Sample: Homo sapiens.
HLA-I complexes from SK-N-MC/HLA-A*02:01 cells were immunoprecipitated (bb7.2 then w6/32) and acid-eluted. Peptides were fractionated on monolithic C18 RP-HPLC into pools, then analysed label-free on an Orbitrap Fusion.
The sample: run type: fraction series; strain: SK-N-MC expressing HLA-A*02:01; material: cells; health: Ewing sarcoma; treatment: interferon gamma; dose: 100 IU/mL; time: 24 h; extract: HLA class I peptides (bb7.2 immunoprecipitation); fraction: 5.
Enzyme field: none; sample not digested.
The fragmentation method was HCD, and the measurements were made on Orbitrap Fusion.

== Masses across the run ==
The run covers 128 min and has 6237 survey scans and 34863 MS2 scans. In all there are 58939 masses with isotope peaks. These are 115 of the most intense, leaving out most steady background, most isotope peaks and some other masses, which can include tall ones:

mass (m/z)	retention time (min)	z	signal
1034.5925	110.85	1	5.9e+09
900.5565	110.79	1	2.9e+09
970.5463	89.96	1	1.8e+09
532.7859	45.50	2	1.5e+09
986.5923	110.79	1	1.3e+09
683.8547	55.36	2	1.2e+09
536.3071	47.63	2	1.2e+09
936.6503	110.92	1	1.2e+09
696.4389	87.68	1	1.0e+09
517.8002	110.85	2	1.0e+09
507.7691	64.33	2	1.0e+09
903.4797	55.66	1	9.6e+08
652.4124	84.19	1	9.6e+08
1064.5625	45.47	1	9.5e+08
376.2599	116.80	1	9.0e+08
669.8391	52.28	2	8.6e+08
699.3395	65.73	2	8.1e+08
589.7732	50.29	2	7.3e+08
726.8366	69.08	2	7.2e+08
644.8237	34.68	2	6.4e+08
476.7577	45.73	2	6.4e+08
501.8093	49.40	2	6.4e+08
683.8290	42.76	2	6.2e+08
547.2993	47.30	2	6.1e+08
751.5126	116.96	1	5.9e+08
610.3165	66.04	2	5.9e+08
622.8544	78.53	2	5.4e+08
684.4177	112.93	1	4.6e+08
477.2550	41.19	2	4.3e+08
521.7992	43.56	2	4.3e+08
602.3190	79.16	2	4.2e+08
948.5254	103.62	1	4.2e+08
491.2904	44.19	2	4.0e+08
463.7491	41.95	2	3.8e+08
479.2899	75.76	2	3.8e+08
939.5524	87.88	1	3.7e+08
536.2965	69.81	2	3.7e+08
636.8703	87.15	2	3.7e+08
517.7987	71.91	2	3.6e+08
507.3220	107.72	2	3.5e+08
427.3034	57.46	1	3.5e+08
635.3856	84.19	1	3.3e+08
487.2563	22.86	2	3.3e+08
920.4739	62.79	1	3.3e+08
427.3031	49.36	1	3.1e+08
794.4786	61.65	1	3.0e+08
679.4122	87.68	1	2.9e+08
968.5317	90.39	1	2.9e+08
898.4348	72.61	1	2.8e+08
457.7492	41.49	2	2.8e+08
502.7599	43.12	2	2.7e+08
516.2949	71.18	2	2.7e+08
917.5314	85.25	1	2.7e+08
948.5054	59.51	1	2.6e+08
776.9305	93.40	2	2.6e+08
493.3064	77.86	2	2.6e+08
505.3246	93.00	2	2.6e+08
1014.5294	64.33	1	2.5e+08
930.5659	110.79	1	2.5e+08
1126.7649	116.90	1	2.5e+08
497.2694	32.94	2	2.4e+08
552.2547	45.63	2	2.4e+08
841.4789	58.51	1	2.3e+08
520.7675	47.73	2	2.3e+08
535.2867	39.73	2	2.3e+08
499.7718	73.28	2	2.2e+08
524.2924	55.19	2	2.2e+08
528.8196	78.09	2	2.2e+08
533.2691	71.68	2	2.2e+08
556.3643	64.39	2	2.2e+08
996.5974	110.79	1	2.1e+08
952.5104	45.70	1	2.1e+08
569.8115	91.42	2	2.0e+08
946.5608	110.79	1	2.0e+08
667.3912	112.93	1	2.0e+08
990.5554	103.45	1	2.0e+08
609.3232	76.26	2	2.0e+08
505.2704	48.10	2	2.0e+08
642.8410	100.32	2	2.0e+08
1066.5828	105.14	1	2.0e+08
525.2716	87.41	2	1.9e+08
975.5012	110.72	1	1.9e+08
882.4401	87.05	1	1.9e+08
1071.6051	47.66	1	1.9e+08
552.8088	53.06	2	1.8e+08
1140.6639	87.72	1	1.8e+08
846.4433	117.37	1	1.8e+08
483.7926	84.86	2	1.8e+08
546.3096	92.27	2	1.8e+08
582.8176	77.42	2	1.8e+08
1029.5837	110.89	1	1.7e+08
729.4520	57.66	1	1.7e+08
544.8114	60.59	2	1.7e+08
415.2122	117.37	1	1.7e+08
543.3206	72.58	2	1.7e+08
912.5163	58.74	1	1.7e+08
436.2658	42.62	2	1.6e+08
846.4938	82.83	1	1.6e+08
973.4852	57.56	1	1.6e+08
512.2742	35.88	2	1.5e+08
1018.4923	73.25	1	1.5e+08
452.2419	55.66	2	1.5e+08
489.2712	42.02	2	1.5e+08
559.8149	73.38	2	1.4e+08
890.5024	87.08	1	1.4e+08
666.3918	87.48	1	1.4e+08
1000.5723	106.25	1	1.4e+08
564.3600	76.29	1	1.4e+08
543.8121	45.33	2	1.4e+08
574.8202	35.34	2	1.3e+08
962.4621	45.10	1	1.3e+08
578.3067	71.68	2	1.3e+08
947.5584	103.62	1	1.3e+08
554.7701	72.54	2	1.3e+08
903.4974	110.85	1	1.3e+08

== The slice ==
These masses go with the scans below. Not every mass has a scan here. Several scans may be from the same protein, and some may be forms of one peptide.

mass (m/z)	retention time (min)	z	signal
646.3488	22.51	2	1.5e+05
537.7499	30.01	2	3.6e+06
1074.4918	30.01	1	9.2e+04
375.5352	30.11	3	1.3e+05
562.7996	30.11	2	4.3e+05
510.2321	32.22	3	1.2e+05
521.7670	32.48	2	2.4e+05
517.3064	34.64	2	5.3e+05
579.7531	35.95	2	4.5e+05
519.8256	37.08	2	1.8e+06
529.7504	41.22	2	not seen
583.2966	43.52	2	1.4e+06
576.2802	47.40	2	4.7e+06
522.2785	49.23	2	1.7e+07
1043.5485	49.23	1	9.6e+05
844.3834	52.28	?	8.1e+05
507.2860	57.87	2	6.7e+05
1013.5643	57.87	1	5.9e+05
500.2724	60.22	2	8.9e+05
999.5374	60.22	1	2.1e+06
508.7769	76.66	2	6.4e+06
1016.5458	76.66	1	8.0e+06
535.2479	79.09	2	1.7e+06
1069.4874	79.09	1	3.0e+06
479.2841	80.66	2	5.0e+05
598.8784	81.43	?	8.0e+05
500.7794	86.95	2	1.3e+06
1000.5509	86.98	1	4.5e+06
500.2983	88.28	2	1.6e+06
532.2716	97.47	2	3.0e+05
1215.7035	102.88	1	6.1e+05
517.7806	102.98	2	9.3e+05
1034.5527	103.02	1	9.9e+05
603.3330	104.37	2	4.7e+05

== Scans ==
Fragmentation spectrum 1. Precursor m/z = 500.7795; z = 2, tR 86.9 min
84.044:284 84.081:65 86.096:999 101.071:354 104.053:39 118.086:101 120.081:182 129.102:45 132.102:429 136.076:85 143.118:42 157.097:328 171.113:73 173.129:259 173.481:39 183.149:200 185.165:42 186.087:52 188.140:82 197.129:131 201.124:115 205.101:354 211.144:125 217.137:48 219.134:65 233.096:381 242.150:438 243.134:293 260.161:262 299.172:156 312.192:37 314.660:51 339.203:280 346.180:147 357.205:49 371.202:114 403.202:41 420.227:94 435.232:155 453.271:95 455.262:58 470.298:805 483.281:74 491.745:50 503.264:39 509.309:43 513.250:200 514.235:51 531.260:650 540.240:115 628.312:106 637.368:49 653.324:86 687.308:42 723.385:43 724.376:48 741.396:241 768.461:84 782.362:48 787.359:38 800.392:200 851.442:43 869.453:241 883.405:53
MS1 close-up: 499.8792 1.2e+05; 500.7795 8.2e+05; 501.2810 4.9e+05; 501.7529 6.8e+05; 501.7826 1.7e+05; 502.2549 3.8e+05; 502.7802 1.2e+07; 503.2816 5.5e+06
Best match: TMLGQPLQL (prob. 99%)
Protein: Probable E3 ubiquitin-protein ligase HERC1 (HERC1, Q15751)
Fragment annotation:
86.096	imm L/I
470.298	y4
531.260	b5
242.150	y2-H2O
132.102	y1
233.096	b2
101.071	imm Q
205.101	a2
243.134	y2-NH3
84.044	imm Q-NH3
339.203	internal-QPL
260.161	y2
741.396	b7
869.453	b8
513.250	b5-H2O
183.149	internal-PL-CO
299.172	internal-LGQ
346.180	b3
211.144	internal-PL
628.312	b6
453.271	y4-NH3
768.461	y7
171.113	internal-LG
186.087	internal-GQ
514.235	b5-NH3
724.376	b7-NH3
723.385	b7-H2O
851.442	b8-H2O
143.118	internal-LG-CO
403.202	b4
104.053	imm M
503.264	a5

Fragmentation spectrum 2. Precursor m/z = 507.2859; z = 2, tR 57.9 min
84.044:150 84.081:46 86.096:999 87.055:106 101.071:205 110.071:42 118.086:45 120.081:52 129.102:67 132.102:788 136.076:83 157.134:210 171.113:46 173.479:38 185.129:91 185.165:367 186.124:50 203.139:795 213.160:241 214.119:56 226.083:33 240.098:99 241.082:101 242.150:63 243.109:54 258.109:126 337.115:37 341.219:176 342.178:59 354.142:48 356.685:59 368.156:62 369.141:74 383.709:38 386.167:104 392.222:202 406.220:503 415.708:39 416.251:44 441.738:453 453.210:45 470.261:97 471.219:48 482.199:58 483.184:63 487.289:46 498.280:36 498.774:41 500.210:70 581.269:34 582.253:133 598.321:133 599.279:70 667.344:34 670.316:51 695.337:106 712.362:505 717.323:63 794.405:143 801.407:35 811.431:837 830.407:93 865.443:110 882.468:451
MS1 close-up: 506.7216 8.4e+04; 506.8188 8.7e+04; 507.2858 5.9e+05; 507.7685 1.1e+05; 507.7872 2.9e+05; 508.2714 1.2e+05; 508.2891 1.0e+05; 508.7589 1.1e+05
Best match: VIQEQNVAL (prob. 99%)
Protein: DNA-directed RNA polymerase II subunit RPB2 (POLR2B, P30876)
Fragment annotation:
86.096	imm L/I
811.431	b7
203.139	y2
132.102	y1
712.362	b6
882.468	b8
185.165	a2
213.160	b2
101.071	imm Q
341.219	b3
84.044	imm E-H2O
794.405	b7-NH3
598.321	b5
258.109	internal-QE
865.443	b8-NH3
87.055	imm N
695.337	b6-NH3
386.167	internal-QEQ
240.098	internal-QE-H2O
470.261	b4
185.129	y2-H2O
500.210	internal-QEQN
242.150	internal-IQ
368.156	internal-QEQ-H2O
342.178	internal-QNV
214.119	internal-NV
243.109	internal-QN
186.124	internal-NV-CO
471.219	internal-EQNV
171.113	internal-VA
416.251	y4
498.774	prec-NH3²⁺
498.280	prec-H2O²⁺
801.407	y7

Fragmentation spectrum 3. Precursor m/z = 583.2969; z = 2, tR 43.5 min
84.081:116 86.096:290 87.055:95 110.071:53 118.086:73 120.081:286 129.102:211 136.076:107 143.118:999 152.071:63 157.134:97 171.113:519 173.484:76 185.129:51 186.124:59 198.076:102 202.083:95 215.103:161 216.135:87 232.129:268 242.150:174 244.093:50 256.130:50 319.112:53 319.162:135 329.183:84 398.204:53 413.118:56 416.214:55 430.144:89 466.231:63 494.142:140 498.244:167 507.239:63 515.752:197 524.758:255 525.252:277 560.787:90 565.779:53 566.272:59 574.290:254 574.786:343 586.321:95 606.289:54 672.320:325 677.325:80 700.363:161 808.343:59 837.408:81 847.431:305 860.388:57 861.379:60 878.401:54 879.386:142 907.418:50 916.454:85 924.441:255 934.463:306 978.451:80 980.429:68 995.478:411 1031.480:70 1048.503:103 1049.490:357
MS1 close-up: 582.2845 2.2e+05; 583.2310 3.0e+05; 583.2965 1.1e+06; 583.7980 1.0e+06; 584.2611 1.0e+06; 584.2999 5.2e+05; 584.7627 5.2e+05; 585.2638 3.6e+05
Best match: GLASKENFSNV (prob. 99%)
Protein: Supervillin (SVIL, O95425)
Fragment annotation:
143.118	a2
171.113	b2
995.478	y9
574.786	prec-NH3²⁺
934.463	b9
847.431	b8
86.096	imm L/I
120.081	imm F
232.129	y2
924.441	y8
524.758	b10²⁺
574.290	prec-H2O²⁺
515.752	b10-H2O²⁺
242.150	b3
498.244	y9²⁺
215.103	y2-NH3
700.363	b7
319.162	y3
84.081	imm K-NH3
1048.503	b10
157.134	internal-LA-CO
202.083	internal-SN
586.321	b6
87.055	imm N
216.135	internal-SK
916.454	b9-H2O
329.183	b4
837.408	y7
978.451	y9-NH3
118.086	y1
1031.480	b10-NH3
466.231	y4
416.214	internal-ASKE
185.129	internal-LA
907.418	y8-NH3
244.093	internal-EN

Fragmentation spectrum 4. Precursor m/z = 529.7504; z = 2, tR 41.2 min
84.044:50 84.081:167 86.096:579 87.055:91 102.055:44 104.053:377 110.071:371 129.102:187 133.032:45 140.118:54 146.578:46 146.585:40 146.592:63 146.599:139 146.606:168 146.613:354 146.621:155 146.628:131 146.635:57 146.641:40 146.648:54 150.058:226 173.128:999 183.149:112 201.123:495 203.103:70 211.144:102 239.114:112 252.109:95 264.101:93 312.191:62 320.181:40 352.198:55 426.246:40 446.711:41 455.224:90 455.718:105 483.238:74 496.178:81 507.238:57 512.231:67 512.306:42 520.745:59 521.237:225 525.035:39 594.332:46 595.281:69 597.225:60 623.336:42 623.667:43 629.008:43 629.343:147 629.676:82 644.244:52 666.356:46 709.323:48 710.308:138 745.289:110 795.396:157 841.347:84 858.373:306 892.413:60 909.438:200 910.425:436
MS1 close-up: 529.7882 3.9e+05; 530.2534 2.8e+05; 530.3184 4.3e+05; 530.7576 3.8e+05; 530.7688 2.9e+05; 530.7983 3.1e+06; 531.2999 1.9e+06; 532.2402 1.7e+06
Best match: SLLTHNENM (prob. 99%)
Protein: Large ribosomal subunit protein uL1 (RPL10A, P62906)
Fragment annotation:
173.128	a2
86.096	imm L/I
201.123	b2
104.053	imm M
110.071	imm H
858.373	y7
150.058	y1
521.237	prec-NH3²⁺
909.438	b8
795.396	b7
239.114	internal-TH
745.289	y6
252.109	internal-HN
264.101	y2
87.055	imm N
455.224	b8²⁺
841.347	y7-NH3
892.413	b8-NH3
520.745	prec-H2O²⁺
352.198	internal-LTH
644.244	y5
84.044	imm E-H2O
666.356	b6
102.055	imm E
446.711	b8-NH3²⁺

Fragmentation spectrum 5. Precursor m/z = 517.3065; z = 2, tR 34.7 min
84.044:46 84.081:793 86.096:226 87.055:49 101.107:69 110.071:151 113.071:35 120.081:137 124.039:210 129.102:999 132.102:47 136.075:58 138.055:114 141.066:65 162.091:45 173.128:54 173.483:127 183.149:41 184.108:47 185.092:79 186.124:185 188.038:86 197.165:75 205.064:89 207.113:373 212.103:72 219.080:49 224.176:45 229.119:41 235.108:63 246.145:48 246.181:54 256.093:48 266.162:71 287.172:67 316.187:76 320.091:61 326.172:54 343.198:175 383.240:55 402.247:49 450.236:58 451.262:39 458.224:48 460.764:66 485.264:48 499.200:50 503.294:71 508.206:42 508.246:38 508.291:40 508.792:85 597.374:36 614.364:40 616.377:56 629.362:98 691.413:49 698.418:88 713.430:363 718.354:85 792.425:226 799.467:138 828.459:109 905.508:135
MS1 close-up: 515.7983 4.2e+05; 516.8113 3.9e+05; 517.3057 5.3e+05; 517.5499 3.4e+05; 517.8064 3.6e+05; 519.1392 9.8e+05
Best match: KLYTGKPNL (prob. 99%)
Protein: Ergosterol biosynthetic protein 28 homolog (ERG28, Q9UKR5)
Fragment annotation:
84.081	imm K-NH3
792.425	y7
86.096	imm L/I
343.198	y3
905.508	y8
629.362	y6
508.792	prec-NH3²⁺
101.107	a1
136.075	imm Y
326.172	y3-NH3
87.055	imm N
691.413	b6
246.145	y2
132.102	y1
224.176	b2-H2O
229.119	y2-NH3
Likely interfering peptide: GM[Oxidation]DPITRQV, charge 2, m/z 516.76; its peaks: b2 205.064, b3 320.091, y3 402.247, y4 503.294, y5 616.377, y6 713.430, y7 828.459

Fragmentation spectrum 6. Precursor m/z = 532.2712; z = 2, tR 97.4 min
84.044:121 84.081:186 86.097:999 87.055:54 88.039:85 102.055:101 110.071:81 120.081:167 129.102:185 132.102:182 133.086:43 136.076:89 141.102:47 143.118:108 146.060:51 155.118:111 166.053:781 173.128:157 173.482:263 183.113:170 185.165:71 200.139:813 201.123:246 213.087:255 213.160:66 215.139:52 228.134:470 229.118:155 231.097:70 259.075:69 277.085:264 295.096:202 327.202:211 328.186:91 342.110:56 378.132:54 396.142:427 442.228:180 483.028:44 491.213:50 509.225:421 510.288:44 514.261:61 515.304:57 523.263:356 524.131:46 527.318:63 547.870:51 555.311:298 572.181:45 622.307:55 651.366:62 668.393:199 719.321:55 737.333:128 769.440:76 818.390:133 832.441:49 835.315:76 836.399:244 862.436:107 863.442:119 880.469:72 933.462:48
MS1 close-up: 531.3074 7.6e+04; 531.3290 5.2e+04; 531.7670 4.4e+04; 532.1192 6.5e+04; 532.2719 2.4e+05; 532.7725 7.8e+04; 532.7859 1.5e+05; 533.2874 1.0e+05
Best match: NLVDILTEM[Oxidation] (prob. 99%)
Protein: Inositol-trisphosphate 3-kinase B (ITPKB, P27987)
Fragment annotation:
86.097	imm L/I
200.139	a2
166.053	y1
228.134	b2
396.142	y3
509.225	y4
523.263	prec-H2O²⁺
555.311	b5
277.085	y2-H2O
201.123	internal-DI-CO
836.399	y7
327.202	b3
295.096	y2
668.393	b6
442.228	b4
229.118	internal-DI
818.390	y7-H2O
737.333	y6
84.044	imm E-H2O
102.055	imm E
328.186	internal-LVD
88.039	imm D
769.440	b7
880.469	b8-H2O
185.165	internal-LV-CO
231.097	y2-CH4SO
213.160	internal-LV
527.318	a5
651.366	b6-NH3
622.307	y5
719.321	y6-H2O
87.055	a1
378.132	y3-H2O
215.139	internal-LT
491.213	y4-H2O

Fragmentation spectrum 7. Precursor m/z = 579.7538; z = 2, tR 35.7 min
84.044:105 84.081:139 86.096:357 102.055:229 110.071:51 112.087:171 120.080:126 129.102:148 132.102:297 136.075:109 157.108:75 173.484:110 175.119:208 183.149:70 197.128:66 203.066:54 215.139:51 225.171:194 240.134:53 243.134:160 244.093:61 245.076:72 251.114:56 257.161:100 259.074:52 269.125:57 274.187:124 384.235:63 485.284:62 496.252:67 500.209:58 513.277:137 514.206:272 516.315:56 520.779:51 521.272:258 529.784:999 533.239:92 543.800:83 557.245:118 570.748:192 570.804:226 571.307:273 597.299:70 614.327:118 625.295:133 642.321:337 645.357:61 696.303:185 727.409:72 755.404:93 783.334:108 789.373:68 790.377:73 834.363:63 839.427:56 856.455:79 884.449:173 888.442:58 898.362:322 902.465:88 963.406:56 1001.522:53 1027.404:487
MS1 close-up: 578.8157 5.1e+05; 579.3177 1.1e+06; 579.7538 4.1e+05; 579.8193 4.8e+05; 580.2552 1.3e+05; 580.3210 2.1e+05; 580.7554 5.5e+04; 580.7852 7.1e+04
Best match: KQM[Oxidation]EYSDEL (prob. 99%)
Protein: Ubiquitin-like-conjugating enzyme ATG3 (ATG3, Q9NT62)
Fragment annotation:
1027.404	b8
86.096	imm L/I
898.362	b7
132.102	y1
514.206	b8²⁺
102.055	imm E
570.748	prec-H2O²⁺
696.303	b5
243.134	y2-H2O
84.081	imm K-NH3
136.075	imm Y
783.334	b6
84.044	imm E-H2O
257.161	b2
533.239	b4
834.363	b7-CH4SO
963.406	b8-CH4SO
240.134	b2-NH3
Likely interfering peptide: RINEEIERV, charge 2, m/z 579.32; its peaks: y2 274.187, b3 384.235, b4 513.277, y4 516.315, b5 642.321, y5 645.357, b6 755.404, b7 884.449, y7 888.442, y8 1001.522

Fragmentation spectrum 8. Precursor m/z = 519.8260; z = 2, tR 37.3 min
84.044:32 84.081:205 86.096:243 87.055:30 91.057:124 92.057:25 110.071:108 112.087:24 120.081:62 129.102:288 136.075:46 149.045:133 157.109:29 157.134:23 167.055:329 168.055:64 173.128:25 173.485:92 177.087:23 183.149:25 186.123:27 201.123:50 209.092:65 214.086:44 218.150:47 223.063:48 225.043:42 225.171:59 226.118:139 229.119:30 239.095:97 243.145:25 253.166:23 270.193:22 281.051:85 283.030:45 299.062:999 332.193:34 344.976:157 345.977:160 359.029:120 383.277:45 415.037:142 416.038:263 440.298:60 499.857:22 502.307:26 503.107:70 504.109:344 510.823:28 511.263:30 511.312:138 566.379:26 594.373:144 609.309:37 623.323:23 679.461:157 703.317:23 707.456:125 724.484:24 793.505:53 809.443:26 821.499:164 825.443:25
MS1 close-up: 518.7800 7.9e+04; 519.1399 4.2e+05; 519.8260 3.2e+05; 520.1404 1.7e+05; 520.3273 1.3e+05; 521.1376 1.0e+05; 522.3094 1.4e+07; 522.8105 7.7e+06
Best match: RILGPGLNKA (prob. 99%)
Protein: Large ribosomal subunit protein uL1 (RPL10A, P62906)
Fragment annotation:
86.096	imm L/I
84.081	imm K-NH3
821.499	b8
679.461	a7
594.373	b6
511.312	prec-NH3²⁺
707.456	b7
440.298	b4
793.505	a8
201.123	y2-NH3
218.150	y2
383.277	b3
332.193	y3
87.055	imm N
510.823	prec-H2O²⁺
566.379	a6
112.087	imm R-NH3
253.166	b2-NH3
270.193	b2

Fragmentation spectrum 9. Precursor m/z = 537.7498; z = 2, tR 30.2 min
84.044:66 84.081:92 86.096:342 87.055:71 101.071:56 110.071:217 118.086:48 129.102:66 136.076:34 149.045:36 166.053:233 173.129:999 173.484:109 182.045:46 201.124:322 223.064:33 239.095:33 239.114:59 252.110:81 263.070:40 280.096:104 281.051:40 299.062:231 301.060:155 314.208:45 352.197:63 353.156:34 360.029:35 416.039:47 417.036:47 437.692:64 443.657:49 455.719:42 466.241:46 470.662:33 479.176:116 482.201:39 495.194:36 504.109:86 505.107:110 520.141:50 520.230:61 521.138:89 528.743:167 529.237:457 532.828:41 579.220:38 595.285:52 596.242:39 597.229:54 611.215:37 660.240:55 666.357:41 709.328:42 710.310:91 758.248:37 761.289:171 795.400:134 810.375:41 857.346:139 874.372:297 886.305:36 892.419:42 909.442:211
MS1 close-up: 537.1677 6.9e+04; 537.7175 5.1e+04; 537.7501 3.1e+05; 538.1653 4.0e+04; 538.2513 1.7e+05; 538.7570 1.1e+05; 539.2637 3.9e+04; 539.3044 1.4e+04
Relative to scan 4, the neutral mass is about 16.00 Da heavier. The peaks in common include that scan's b2, b6, b7 and b8. Moved by the same mass: that scan's y1 to 166.053, y2 to 280.096, y5 to 660.240, y6 to 761.289, y7 to 874.372.
Best match: SLLTHNENM[Oxidation] (prob. 99%)
Protein: Large ribosomal subunit protein uL1 (RPL10A, P62906)
Fragment annotation:
173.129	a2
529.237	prec-NH3²⁺
86.096	imm L/I
201.124	b2
874.372	y7
166.053	y1
110.071	imm H
909.442	b8
761.289	y6
528.743	prec-H2O²⁺
857.346	y7-NH3
795.400	b7
280.096	y2
252.110	internal-HN
87.055	imm N
84.044	imm E-H2O
437.692	y7²⁺
352.197	internal-LTH
239.114	internal-TH
660.240	y5
466.241	internal-LTHN
314.208	b3
892.419	b8-NH3
810.375	y7-CH4SO
666.357	b6
263.070	y2-NH3
596.242	y5-CH4SO
482.201	internal-THNE
495.194	internal-HNEN
353.156	internal-THN

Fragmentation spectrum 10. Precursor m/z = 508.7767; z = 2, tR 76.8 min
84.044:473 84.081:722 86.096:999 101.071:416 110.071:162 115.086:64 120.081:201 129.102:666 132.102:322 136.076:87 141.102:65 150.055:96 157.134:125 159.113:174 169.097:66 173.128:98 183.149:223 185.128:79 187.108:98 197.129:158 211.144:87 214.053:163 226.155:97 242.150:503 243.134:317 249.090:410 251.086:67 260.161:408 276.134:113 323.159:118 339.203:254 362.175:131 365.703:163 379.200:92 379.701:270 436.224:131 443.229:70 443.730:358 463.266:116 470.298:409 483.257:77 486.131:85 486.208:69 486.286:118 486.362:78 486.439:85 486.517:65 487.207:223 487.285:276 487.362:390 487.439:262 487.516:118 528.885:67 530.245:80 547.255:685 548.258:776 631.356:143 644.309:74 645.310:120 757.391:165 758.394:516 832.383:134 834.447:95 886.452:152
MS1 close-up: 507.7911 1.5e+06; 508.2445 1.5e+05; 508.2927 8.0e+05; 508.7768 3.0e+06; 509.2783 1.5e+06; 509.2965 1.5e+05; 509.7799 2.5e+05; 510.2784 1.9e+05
Compared with scan 1, this peptide measures about 15.99 Da heavier. Shared peaks include that scan's y1, y2 and y4. Shifted by that mass: scan 1's b2 to 249.090, b3 to 362.175, b5 to 547.255, b6 to 644.309, b7 to 757.391.
Best match: TM[Oxidation]LGQPLQL (prob. 99%)
Protein: Probable E3 ubiquitin-protein ligase HERC1 (HERC1, Q15751)
Fragment annotation:
86.096	imm L/I
547.255	b5
242.150	y2-H2O
84.044	imm Q-NH3
101.071	imm Q
249.090	b2
470.298	y4
260.161	y2
132.102	y1
243.134	y2-NH3
339.203	internal-QPL
757.391	b7
362.175	b3
483.257	b5-CH4SO
644.309	b6

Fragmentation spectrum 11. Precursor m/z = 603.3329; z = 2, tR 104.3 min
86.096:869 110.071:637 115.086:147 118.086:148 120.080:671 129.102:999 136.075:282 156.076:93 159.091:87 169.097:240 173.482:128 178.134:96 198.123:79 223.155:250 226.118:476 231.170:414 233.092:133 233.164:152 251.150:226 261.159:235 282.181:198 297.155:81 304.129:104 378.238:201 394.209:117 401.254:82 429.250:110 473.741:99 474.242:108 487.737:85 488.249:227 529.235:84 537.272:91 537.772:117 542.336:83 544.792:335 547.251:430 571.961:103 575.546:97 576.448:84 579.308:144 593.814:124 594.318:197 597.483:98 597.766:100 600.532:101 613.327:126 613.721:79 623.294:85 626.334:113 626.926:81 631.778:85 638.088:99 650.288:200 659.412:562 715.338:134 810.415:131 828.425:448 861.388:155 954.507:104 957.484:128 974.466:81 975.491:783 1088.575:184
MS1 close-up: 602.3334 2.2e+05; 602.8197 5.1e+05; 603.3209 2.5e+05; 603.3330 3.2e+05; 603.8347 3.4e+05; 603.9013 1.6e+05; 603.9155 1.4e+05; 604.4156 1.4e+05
Best match: YSAPQPALFLV (prob. 99%)
Protein: Supervillin (SVIL, O95425)
Fragment annotation:
86.096	imm L/I
975.491	b9
120.080	imm F
659.412	y6
226.118	internal-PQ
828.425	b8
547.251	b5
231.170	y2
136.075	imm Y
169.097	internal-AP
261.159	internal-LF
378.238	y3
282.181	internal-PAL
1088.575	b10
233.164	internal-LF-CO
118.086	y1
715.338	b7
233.092	b2-H2O
810.415	b8-H2O
957.484	b9-H2O
394.209	internal-APQP
429.250	internal-PALF
304.129	b3-H2O
529.235	b5-H2O
542.336	internal-PALFL
297.155	internal-APQ
198.123	internal-PQ-CO

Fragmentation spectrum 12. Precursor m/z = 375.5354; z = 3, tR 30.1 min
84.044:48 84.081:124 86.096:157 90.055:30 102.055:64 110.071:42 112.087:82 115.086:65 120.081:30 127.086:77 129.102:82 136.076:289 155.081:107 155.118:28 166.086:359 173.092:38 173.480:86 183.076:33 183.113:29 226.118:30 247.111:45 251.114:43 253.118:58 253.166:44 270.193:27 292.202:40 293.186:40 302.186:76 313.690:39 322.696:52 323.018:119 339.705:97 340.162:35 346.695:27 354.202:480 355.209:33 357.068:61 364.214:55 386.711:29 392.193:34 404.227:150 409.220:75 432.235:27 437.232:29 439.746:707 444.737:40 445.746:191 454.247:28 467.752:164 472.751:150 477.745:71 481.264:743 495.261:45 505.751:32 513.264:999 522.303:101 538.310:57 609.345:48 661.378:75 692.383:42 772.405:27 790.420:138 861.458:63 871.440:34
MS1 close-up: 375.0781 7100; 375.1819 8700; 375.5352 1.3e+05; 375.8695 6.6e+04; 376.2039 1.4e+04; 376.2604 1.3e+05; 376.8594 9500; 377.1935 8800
Best match: VM[Oxidation]AERLRYA (prob. 99%)
Protein: Probable E3 ubiquitin-protein ligase HERC1 (HERC1, Q15751)
Fragment annotation:
513.264	y8²⁺
481.264	y8-CH4SO²⁺
439.746	y7²⁺
354.202	prec-CH4SO³⁺
136.076	imm Y
86.096	imm L/I
404.227	y6²⁺
790.420	y6-NH3
522.303	y4
339.705	y5²⁺
112.087	imm R-NH3
661.378	y5-NH3
409.220	y3
102.055	imm E
861.458	y7-NH3
253.118	y2
84.044	imm E-H2O
247.111	b2
392.193	y3-NH3
90.055	y1
183.113	b2-CH4SO
270.193	internal-RL

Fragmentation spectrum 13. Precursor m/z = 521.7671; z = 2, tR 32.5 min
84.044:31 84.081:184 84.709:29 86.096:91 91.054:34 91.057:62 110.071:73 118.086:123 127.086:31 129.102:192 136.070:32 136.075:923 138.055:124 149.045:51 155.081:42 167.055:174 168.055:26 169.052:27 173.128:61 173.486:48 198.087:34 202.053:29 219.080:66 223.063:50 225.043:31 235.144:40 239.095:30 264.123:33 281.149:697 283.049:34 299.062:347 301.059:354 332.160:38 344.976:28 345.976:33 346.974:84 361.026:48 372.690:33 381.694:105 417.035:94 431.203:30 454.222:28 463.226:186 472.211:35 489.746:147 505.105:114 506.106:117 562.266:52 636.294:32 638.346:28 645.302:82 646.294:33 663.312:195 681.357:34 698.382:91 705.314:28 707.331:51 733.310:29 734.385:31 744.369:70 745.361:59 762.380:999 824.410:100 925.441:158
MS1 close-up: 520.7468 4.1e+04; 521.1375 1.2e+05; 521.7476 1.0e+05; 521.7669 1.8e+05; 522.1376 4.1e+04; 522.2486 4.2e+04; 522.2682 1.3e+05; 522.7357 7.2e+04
Best match: KM[Oxidation]ATNTVYV (prob. 99%)
Protein: DNA-directed RNA polymerase II subunit RPB2 (POLR2B, P30876)
Fragment annotation:
762.380	b7
136.075	imm Y
281.149	y2
663.312	b6
463.226	b8²⁺
84.081	imm K-NH3
925.441	b8
118.086	y1
381.694	b7²⁺
698.382	b7-CH4SO
645.302	b6-H2O
744.369	b7-H2O
219.080	internal-M[Oxidation]A
745.361	b7-NH3
562.266	b5
332.160	b6²⁺
372.690	b7-H2O²⁺
734.385	a7
454.222	b8-H2O²⁺

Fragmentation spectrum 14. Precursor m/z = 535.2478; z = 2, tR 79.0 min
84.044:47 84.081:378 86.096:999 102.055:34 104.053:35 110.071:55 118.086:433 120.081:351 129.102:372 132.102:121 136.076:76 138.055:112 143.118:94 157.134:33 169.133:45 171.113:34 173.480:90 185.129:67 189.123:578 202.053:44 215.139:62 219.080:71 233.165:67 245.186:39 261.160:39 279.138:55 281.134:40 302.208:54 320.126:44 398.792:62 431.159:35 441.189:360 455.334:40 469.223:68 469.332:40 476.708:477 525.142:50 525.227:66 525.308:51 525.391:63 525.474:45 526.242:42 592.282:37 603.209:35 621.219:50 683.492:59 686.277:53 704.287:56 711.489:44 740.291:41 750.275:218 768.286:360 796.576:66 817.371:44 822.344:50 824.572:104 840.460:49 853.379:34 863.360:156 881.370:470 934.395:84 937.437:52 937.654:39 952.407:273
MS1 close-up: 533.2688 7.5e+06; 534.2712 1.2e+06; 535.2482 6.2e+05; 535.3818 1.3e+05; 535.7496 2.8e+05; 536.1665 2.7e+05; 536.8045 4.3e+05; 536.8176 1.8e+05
Best match: AM[Oxidation]TEDGFLAV (prob. 99%)
Protein: Asparagine synthetase [glutamine-hydrolyzing] (ASNS, P08243)
Fragment annotation:
86.096	imm L/I
189.123	y2
881.370	b8
118.086	y1
768.286	b7
120.081	imm F
952.407	b9
750.275	b7-H2O
863.360	b8-H2O
934.395	b9-H2O
219.080	b2
185.129	internal-LA
233.165	internal-FL-CO
704.287	b7-CH4SO
302.208	y3
621.219	b6
84.044	imm E-H2O
320.126	b3
817.371	b8-CH4SO
526.242	prec-H2O²⁺
740.291	a7
261.160	internal-FL
603.209	b6-H2O
431.159	b4-H2O
104.053	imm M
171.113	y2-H2O
102.055	imm E
853.379	a8
157.134	internal-LA-CO

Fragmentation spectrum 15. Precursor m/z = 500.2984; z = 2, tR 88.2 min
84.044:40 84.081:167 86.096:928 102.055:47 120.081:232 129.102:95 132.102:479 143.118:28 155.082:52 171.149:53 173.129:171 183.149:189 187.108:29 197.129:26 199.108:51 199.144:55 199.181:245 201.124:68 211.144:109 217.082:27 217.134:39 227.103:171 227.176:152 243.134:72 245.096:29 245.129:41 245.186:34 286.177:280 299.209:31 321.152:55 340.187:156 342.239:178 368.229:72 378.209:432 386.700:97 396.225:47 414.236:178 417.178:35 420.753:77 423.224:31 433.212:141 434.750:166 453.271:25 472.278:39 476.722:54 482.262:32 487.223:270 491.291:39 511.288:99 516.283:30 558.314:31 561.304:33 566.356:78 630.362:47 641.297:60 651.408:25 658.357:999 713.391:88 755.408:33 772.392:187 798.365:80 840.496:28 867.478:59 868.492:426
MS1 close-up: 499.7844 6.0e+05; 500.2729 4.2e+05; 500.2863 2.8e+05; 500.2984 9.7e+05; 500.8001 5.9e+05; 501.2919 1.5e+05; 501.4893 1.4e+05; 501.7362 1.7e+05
Best match: KLGDPFPIL (prob. 99%)
Protein: Golgi pH regulator A (GPR89A, B7ZAQ6)
Fragment annotation:
658.357	b6
86.096	imm L/I
132.102	y1
378.209	b7²⁺
868.492	b8
120.081	imm F
183.149	internal-PI-CO
414.236	b4
342.239	y3
84.081	imm K-NH3
434.750	b8²⁺
211.144	internal-PI
511.288	b5
199.108	b4-NH3²⁺
396.225	b4-H2O
630.362	a6
245.129	internal-PF
491.291	prec-H2O²⁺
217.134	internal-PF-CO
417.178	internal-GDPF
245.186	y2
755.408	b7
299.209	b3
840.496	a8
Likely interfering peptide: LLPEIM[Oxidation]PGL, charge 2, m/z 499.78; its peaks: b2 227.176, y3 286.177, y4 433.212, b4 453.271, b5 566.356, b6 713.391, y7 772.392

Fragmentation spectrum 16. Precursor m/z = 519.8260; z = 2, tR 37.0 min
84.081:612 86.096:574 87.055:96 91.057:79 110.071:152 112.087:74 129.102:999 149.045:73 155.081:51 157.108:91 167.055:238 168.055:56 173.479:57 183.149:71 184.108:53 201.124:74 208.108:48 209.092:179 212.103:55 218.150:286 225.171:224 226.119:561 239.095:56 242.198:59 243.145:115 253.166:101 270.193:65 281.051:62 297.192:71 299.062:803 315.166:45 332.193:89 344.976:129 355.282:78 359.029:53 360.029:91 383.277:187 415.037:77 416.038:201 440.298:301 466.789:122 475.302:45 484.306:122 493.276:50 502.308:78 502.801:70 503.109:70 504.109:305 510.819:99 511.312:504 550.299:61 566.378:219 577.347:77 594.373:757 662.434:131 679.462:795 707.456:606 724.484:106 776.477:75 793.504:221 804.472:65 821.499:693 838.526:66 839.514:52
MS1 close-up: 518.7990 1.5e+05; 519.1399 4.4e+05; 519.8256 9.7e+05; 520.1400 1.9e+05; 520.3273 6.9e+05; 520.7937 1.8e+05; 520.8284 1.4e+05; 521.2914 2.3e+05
Same precursor as scan 8 and at about the same time. The peaks in common include that scan's b2, b3, b4, b6, b7, b8, y2 and y3.
Best match: RILGPGLNKA (prob. 99%)
Protein: Large ribosomal subunit protein uL1 (RPL10A, P62906)
Fragment annotation:
679.462	a7
594.373	b6
821.499	b8
84.081	imm K-NH3
707.456	b7
86.096	imm L/I
511.312	prec-NH3²⁺
440.298	b4
218.150	y2
793.504	a8
566.378	a6
383.277	b3
466.789	b9-NH3²⁺
253.166	b2-NH3
510.819	prec-H2O²⁺
87.055	imm N
332.193	y3
355.282	a3
577.347	b6-NH3
201.124	y2-NH3
112.087	imm R-NH3
270.193	b2
804.472	b8-NH3
242.198	a2
212.103	internal-GPG
315.166	y3-NH3
475.302	b9²⁺

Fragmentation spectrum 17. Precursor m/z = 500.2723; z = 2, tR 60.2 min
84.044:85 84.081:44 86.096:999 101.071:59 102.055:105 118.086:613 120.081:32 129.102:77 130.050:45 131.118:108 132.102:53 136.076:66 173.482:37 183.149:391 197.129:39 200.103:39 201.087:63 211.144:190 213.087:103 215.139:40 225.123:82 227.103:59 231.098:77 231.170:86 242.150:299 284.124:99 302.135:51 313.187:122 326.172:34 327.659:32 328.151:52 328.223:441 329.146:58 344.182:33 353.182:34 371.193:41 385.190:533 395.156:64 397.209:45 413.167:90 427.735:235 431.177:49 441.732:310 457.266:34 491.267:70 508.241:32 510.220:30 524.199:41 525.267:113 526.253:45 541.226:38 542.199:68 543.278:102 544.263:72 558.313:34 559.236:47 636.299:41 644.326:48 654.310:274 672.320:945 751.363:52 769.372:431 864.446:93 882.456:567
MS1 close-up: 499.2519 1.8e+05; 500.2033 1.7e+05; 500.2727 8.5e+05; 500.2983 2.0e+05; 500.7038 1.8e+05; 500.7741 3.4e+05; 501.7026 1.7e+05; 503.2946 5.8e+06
Best match: LQAETEPIV (prob. 99%)
Protein: Eukaryotic translation initiation factor 3 subunit E (EIF3E, P60228)
Fragment annotation:
86.096	imm L/I
672.320	b6
118.086	y1
882.456	b8
328.223	y3
769.372	b7
183.149	internal-PI-CO
242.150	b2
654.310	b6-H2O
211.144	internal-PI
313.187	b3
525.267	b5-H2O
102.055	imm E
213.087	internal-ET-H2O
543.278	b5
284.124	internal-AET-H2O
864.446	b8-H2O
231.170	y2
84.044	imm E-H2O
225.123	b2-NH3
231.098	internal-ET
491.267	prec-H2O²⁺
201.087	internal-AE
101.071	imm Q
227.103	internal-EP
329.146	internal-QAE
328.151	internal-TEP
751.363	b7-H2O
302.135	internal-AET
431.177	internal-AETE
644.326	a6
526.253	b5-NH3
200.103	internal-QA
558.313	y5
457.266	y4

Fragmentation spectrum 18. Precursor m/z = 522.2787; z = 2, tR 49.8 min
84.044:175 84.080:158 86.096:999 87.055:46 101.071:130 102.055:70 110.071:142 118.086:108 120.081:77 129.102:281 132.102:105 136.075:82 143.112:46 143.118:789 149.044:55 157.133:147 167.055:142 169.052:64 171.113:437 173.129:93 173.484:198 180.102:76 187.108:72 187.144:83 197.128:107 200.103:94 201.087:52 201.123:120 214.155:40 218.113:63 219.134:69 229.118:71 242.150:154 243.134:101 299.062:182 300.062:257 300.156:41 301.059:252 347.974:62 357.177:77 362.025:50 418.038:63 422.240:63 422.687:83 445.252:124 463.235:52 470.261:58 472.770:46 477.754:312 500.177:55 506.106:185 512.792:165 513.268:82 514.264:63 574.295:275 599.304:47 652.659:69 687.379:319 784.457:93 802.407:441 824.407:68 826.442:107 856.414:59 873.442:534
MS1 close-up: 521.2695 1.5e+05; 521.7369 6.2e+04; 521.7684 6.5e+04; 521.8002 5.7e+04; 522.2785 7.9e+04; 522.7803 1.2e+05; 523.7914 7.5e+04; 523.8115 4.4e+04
Best match: GLADLERAQA (prob. 99%)
Protein: Probable E3 ubiquitin-protein ligase HERC1 (HERC1, Q15751)
Fragment annotation:
86.096	imm L/I
143.118	a2
873.442	y8
802.407	y7
171.113	b2
687.379	y6
477.754	b9²⁺
574.295	y5
84.044	imm E-H2O
242.150	b3
101.071	imm Q
445.252	y4
201.123	internal-DL-CO
826.442	b8
243.134	internal-LE
200.103	y2-H2O
513.268	prec-H2O²⁺
357.177	b4
229.118	internal-DL
102.055	imm E
218.113	y2
514.264	internal-DLER
856.414	y8-NH3
470.261	b5
201.087	y2-NH3
599.304	b6
300.156	internal-LAD
214.155	a3

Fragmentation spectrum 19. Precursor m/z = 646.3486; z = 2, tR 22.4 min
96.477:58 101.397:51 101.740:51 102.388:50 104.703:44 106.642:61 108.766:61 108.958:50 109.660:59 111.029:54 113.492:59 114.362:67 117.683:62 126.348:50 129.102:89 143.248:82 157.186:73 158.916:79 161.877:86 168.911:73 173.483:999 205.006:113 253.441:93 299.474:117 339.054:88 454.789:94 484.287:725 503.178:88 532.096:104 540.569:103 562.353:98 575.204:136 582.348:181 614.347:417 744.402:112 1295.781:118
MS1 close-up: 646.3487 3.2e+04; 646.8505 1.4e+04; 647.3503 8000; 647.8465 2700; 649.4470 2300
Best match: unknown

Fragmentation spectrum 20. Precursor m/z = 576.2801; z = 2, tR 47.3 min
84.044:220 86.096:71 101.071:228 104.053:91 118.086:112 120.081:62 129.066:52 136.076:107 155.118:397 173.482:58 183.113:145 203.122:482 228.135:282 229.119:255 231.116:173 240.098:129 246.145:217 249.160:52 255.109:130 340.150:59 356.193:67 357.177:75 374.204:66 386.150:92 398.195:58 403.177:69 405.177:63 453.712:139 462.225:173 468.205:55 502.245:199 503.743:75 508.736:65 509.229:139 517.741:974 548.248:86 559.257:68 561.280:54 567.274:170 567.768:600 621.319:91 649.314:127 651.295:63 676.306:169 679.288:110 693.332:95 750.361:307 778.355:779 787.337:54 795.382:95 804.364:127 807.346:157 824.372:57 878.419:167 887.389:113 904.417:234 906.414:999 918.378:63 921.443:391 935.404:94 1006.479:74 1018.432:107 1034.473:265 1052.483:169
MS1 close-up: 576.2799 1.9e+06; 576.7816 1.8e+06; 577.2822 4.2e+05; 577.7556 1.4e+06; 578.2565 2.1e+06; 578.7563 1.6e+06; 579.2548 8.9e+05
Best match: VMDRFEQQV (prob. 99%)
Protein: Charged multivesicular body protein 1a (CHMP1A, Q9HD42)
Fragment annotation:
906.414	b7
517.741	b8²⁺
778.355	b6
567.768	prec-NH3²⁺
203.122	a2
921.443	y7
750.361	a6
228.135	y2-H2O
1034.473	b8
229.119	y2-NH3
904.417	y7-NH3
101.071	imm Q
84.044	imm E-H2O
246.145	y2
502.245	b4
231.116	b2
567.274	prec-H2O²⁺
1052.483	y8
878.419	a7
453.712	b7²⁺
509.229	b8-NH3²⁺
649.314	b5
118.086	y1
621.319	a5
104.053	imm M
548.248	internal-DRFE
357.177	y3-NH3
1006.479	a8
403.177	internal-MDR
356.193	y3-H2O
374.204	y3
508.736	b8-H2O²⁺
405.177	internal-FEQ
120.081	imm F
561.280	internal-RFEQ

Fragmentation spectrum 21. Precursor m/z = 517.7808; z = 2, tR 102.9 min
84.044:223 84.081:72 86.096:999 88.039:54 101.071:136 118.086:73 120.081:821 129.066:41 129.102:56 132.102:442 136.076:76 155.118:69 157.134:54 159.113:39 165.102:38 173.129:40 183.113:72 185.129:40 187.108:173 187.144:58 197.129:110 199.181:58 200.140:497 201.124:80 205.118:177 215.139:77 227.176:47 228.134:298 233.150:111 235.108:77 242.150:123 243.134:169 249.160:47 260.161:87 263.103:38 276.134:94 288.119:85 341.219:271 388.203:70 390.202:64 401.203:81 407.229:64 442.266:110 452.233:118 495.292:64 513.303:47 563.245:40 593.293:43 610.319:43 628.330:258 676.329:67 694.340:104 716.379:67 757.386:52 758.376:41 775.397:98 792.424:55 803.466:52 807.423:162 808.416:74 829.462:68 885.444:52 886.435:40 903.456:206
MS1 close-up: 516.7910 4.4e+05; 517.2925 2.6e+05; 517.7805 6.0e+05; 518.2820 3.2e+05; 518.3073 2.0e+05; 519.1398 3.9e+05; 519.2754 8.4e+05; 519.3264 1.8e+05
Best match: NLLTADFQL (prob. 99%)
Protein: Protein polybromo-1 (PBRM1, Q86U86)
Fragment annotation:
86.096	imm L/I
120.081	imm F
200.140	a2
132.102	y1
228.134	b2
341.219	b3
628.330	b6
84.044	imm Q-NH3
903.456	b8
243.134	y2-NH3
807.423	y7
101.071	imm Q
242.150	y2-H2O
197.129	internal-LT-H2O
442.266	b4
694.340	y6
775.397	b7
276.134	internal-FQ
260.161	y2
288.119	internal-TAD
401.203	internal-LTAD
235.108	internal-DF-CO
215.139	internal-LT
676.329	y6-H2O
390.202	y3-NH3
407.229	y3
495.292	b5-H2O
199.181	internal-LL-CO
187.144	internal-LT-CO
88.039	imm D
757.386	b7-H2O
885.444	b8-H2O
227.176	internal-LL
513.303	b5
593.293	y5
610.319	b6-H2O
758.376	b7-NH3
886.435	b8-NH3
263.103	internal-DF

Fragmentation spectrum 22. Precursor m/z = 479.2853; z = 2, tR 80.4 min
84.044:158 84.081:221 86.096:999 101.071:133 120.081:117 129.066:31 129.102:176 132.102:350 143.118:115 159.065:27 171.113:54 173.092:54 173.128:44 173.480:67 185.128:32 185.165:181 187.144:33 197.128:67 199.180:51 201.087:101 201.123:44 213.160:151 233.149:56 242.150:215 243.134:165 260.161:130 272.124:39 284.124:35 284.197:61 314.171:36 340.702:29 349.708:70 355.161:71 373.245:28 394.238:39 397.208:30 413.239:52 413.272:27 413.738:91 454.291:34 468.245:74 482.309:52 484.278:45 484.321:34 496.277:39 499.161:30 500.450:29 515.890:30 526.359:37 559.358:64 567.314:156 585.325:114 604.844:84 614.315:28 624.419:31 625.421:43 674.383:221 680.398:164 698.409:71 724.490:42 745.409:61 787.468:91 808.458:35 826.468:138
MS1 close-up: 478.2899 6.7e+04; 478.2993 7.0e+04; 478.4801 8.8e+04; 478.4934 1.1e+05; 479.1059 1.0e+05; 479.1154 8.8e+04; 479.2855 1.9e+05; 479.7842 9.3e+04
Best match: VLAEATIQL (prob. 99%)
Protein: Probable E3 ubiquitin-protein ligase HERC1 (HERC1, Q15751)
Fragment annotation:
86.096	imm L/I
132.102	y1
242.150	y2-H2O
185.165	a2
243.134	y2-NH3
680.398	b7-H2O
84.044	imm E-H2O
567.314	b6-H2O
213.160	b2
826.468	b8
101.071	imm Q
260.161	y2
585.325	b6
201.087	internal-AE
698.409	b7
745.409	y7
284.197	b3
173.092	internal-AT
413.239	b4
484.278	b5
272.124	internal-AEA
314.171	internal-LAE
808.458	b8-H2O
185.128	internal-LA
373.245	y3

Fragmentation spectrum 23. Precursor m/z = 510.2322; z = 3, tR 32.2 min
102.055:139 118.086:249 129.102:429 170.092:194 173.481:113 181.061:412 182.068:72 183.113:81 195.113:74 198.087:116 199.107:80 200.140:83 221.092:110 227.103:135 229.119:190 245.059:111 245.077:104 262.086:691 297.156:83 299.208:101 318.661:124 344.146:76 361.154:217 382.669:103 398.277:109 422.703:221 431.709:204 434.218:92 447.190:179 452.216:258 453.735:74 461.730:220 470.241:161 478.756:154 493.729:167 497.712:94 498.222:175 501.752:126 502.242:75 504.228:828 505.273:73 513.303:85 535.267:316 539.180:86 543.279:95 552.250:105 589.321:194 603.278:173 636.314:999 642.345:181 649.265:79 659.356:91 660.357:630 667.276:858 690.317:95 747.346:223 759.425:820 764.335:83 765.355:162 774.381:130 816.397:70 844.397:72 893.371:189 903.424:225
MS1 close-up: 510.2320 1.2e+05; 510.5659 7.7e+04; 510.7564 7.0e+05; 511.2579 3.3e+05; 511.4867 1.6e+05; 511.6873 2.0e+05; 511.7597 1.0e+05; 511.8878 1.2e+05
Best match: KM[Oxidation]FEDPETTRQM (prob. 99%)
Protein: Eukaryotic translation initiation factor 3 subunit E (EIF3E, P60228)
Fragment annotation:
636.314	y5
667.276	b5
504.228	prec-H2O³⁺
535.267	y4
747.346	y6-H2O
422.703	y7-H2O²⁺
431.709	y7²⁺
893.371	b7
447.190	b7²⁺
603.278	b5-CH4SO
765.355	y6
102.055	imm E
318.661	y5²⁺
552.250	b4
382.669	b6²⁺
690.317	b11²⁺
497.712	b8²⁺
434.218	y3
539.180	internal-M[Oxidation]FED
764.335	b6
649.265	b5-H2O
844.397	y7-H2O

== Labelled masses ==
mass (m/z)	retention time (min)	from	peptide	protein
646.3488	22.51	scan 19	unknown	-
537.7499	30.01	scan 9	SLLTHNENM[Oxidation]	RPL10A
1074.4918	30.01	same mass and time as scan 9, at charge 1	SLLTHNENM[Oxidation]	RPL10A
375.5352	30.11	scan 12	VM[Oxidation]AERLRYA	HERC1
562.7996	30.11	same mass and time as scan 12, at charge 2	VM[Oxidation]AERLRYA	HERC1
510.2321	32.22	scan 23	KM[Oxidation]FEDPETTRQM	EIF3E
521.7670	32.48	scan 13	KM[Oxidation]ATNTVYV	POLR2B
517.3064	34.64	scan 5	KLYTGKPNL	ERG28
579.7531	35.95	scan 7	KQM[Oxidation]EYSDEL	ATG3
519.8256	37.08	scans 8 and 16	RILGPGLNKA	RPL10A
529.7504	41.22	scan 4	SLLTHNENM	RPL10A
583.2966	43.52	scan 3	GLASKENFSNV	SVIL
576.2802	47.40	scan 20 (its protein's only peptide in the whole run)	VMDRFEQQV	CHMP1A (rests on one peptide)
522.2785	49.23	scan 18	GLADLERAQA	HERC1
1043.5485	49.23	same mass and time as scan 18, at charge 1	GLADLERAQA	HERC1
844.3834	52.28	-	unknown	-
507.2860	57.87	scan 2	VIQEQNVAL	POLR2B
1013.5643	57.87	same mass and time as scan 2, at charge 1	VIQEQNVAL	POLR2B
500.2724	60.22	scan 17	LQAETEPIV	EIF3E
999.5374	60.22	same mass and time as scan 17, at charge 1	LQAETEPIV	EIF3E
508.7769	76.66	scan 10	TM[Oxidation]LGQPLQL	HERC1
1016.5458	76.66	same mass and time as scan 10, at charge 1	TM[Oxidation]LGQPLQL	HERC1
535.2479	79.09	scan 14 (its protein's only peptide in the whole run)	AM[Oxidation]TEDGFLAV	ASNS (rests on one peptide)
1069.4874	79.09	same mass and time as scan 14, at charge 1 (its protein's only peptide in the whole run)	AM[Oxidation]TEDGFLAV	ASNS (rests on one peptide)
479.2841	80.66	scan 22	VLAEATIQL	HERC1
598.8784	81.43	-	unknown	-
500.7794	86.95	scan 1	TMLGQPLQL	HERC1
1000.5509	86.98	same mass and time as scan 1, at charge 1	TMLGQPLQL	HERC1
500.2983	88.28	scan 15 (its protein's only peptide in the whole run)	KLGDPFPIL	GPR89A (rests on one peptide)
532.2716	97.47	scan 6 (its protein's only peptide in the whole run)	NLVDILTEM[Oxidation]	ITPKB (rests on one peptide)
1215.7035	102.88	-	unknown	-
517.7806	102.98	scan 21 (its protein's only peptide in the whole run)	NLLTADFQL	PBRM1 (rests on one peptide)
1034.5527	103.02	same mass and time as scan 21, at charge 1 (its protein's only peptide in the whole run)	NLLTADFQL	PBRM1 (rests on one peptide)
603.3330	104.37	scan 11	YSAPQPALFLV	SVIL

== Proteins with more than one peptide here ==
- Scans 1, 10, 12, 18 and 22: 4 peptides of Probable E3 ubiquitin-protein ligase HERC1 (HERC1, Q15751). These scans cover residues 1790-1798, 2211-2219, 2585-2594 and 4825-4833 of its 4861 residues.
- Scans 2 and 13: 2 peptides of DNA-directed RNA polymerase II subunit RPB2 (POLR2B, P30876). These scans cover residues 199-207 and 310-318 of its 1174 residues.
- Scans 3 and 11: 2 peptides of Supervillin (SVIL, O95425). These scans cover residues 1411-1421 and 2039-2049 of its 2214 residues.
- Scans 4, 8, 9 and 16: 2 peptides of Large ribosomal subunit protein uL1 (RPL10A, P62906). These scans cover residues 122-131 and 136-144 of its 217 residues.
- Scans 17 and 23: 2 peptides of Eukaryotic translation initiation factor 3 subunit E (EIF3E, P60228). These scans cover residues 84-104 of its 445 residues.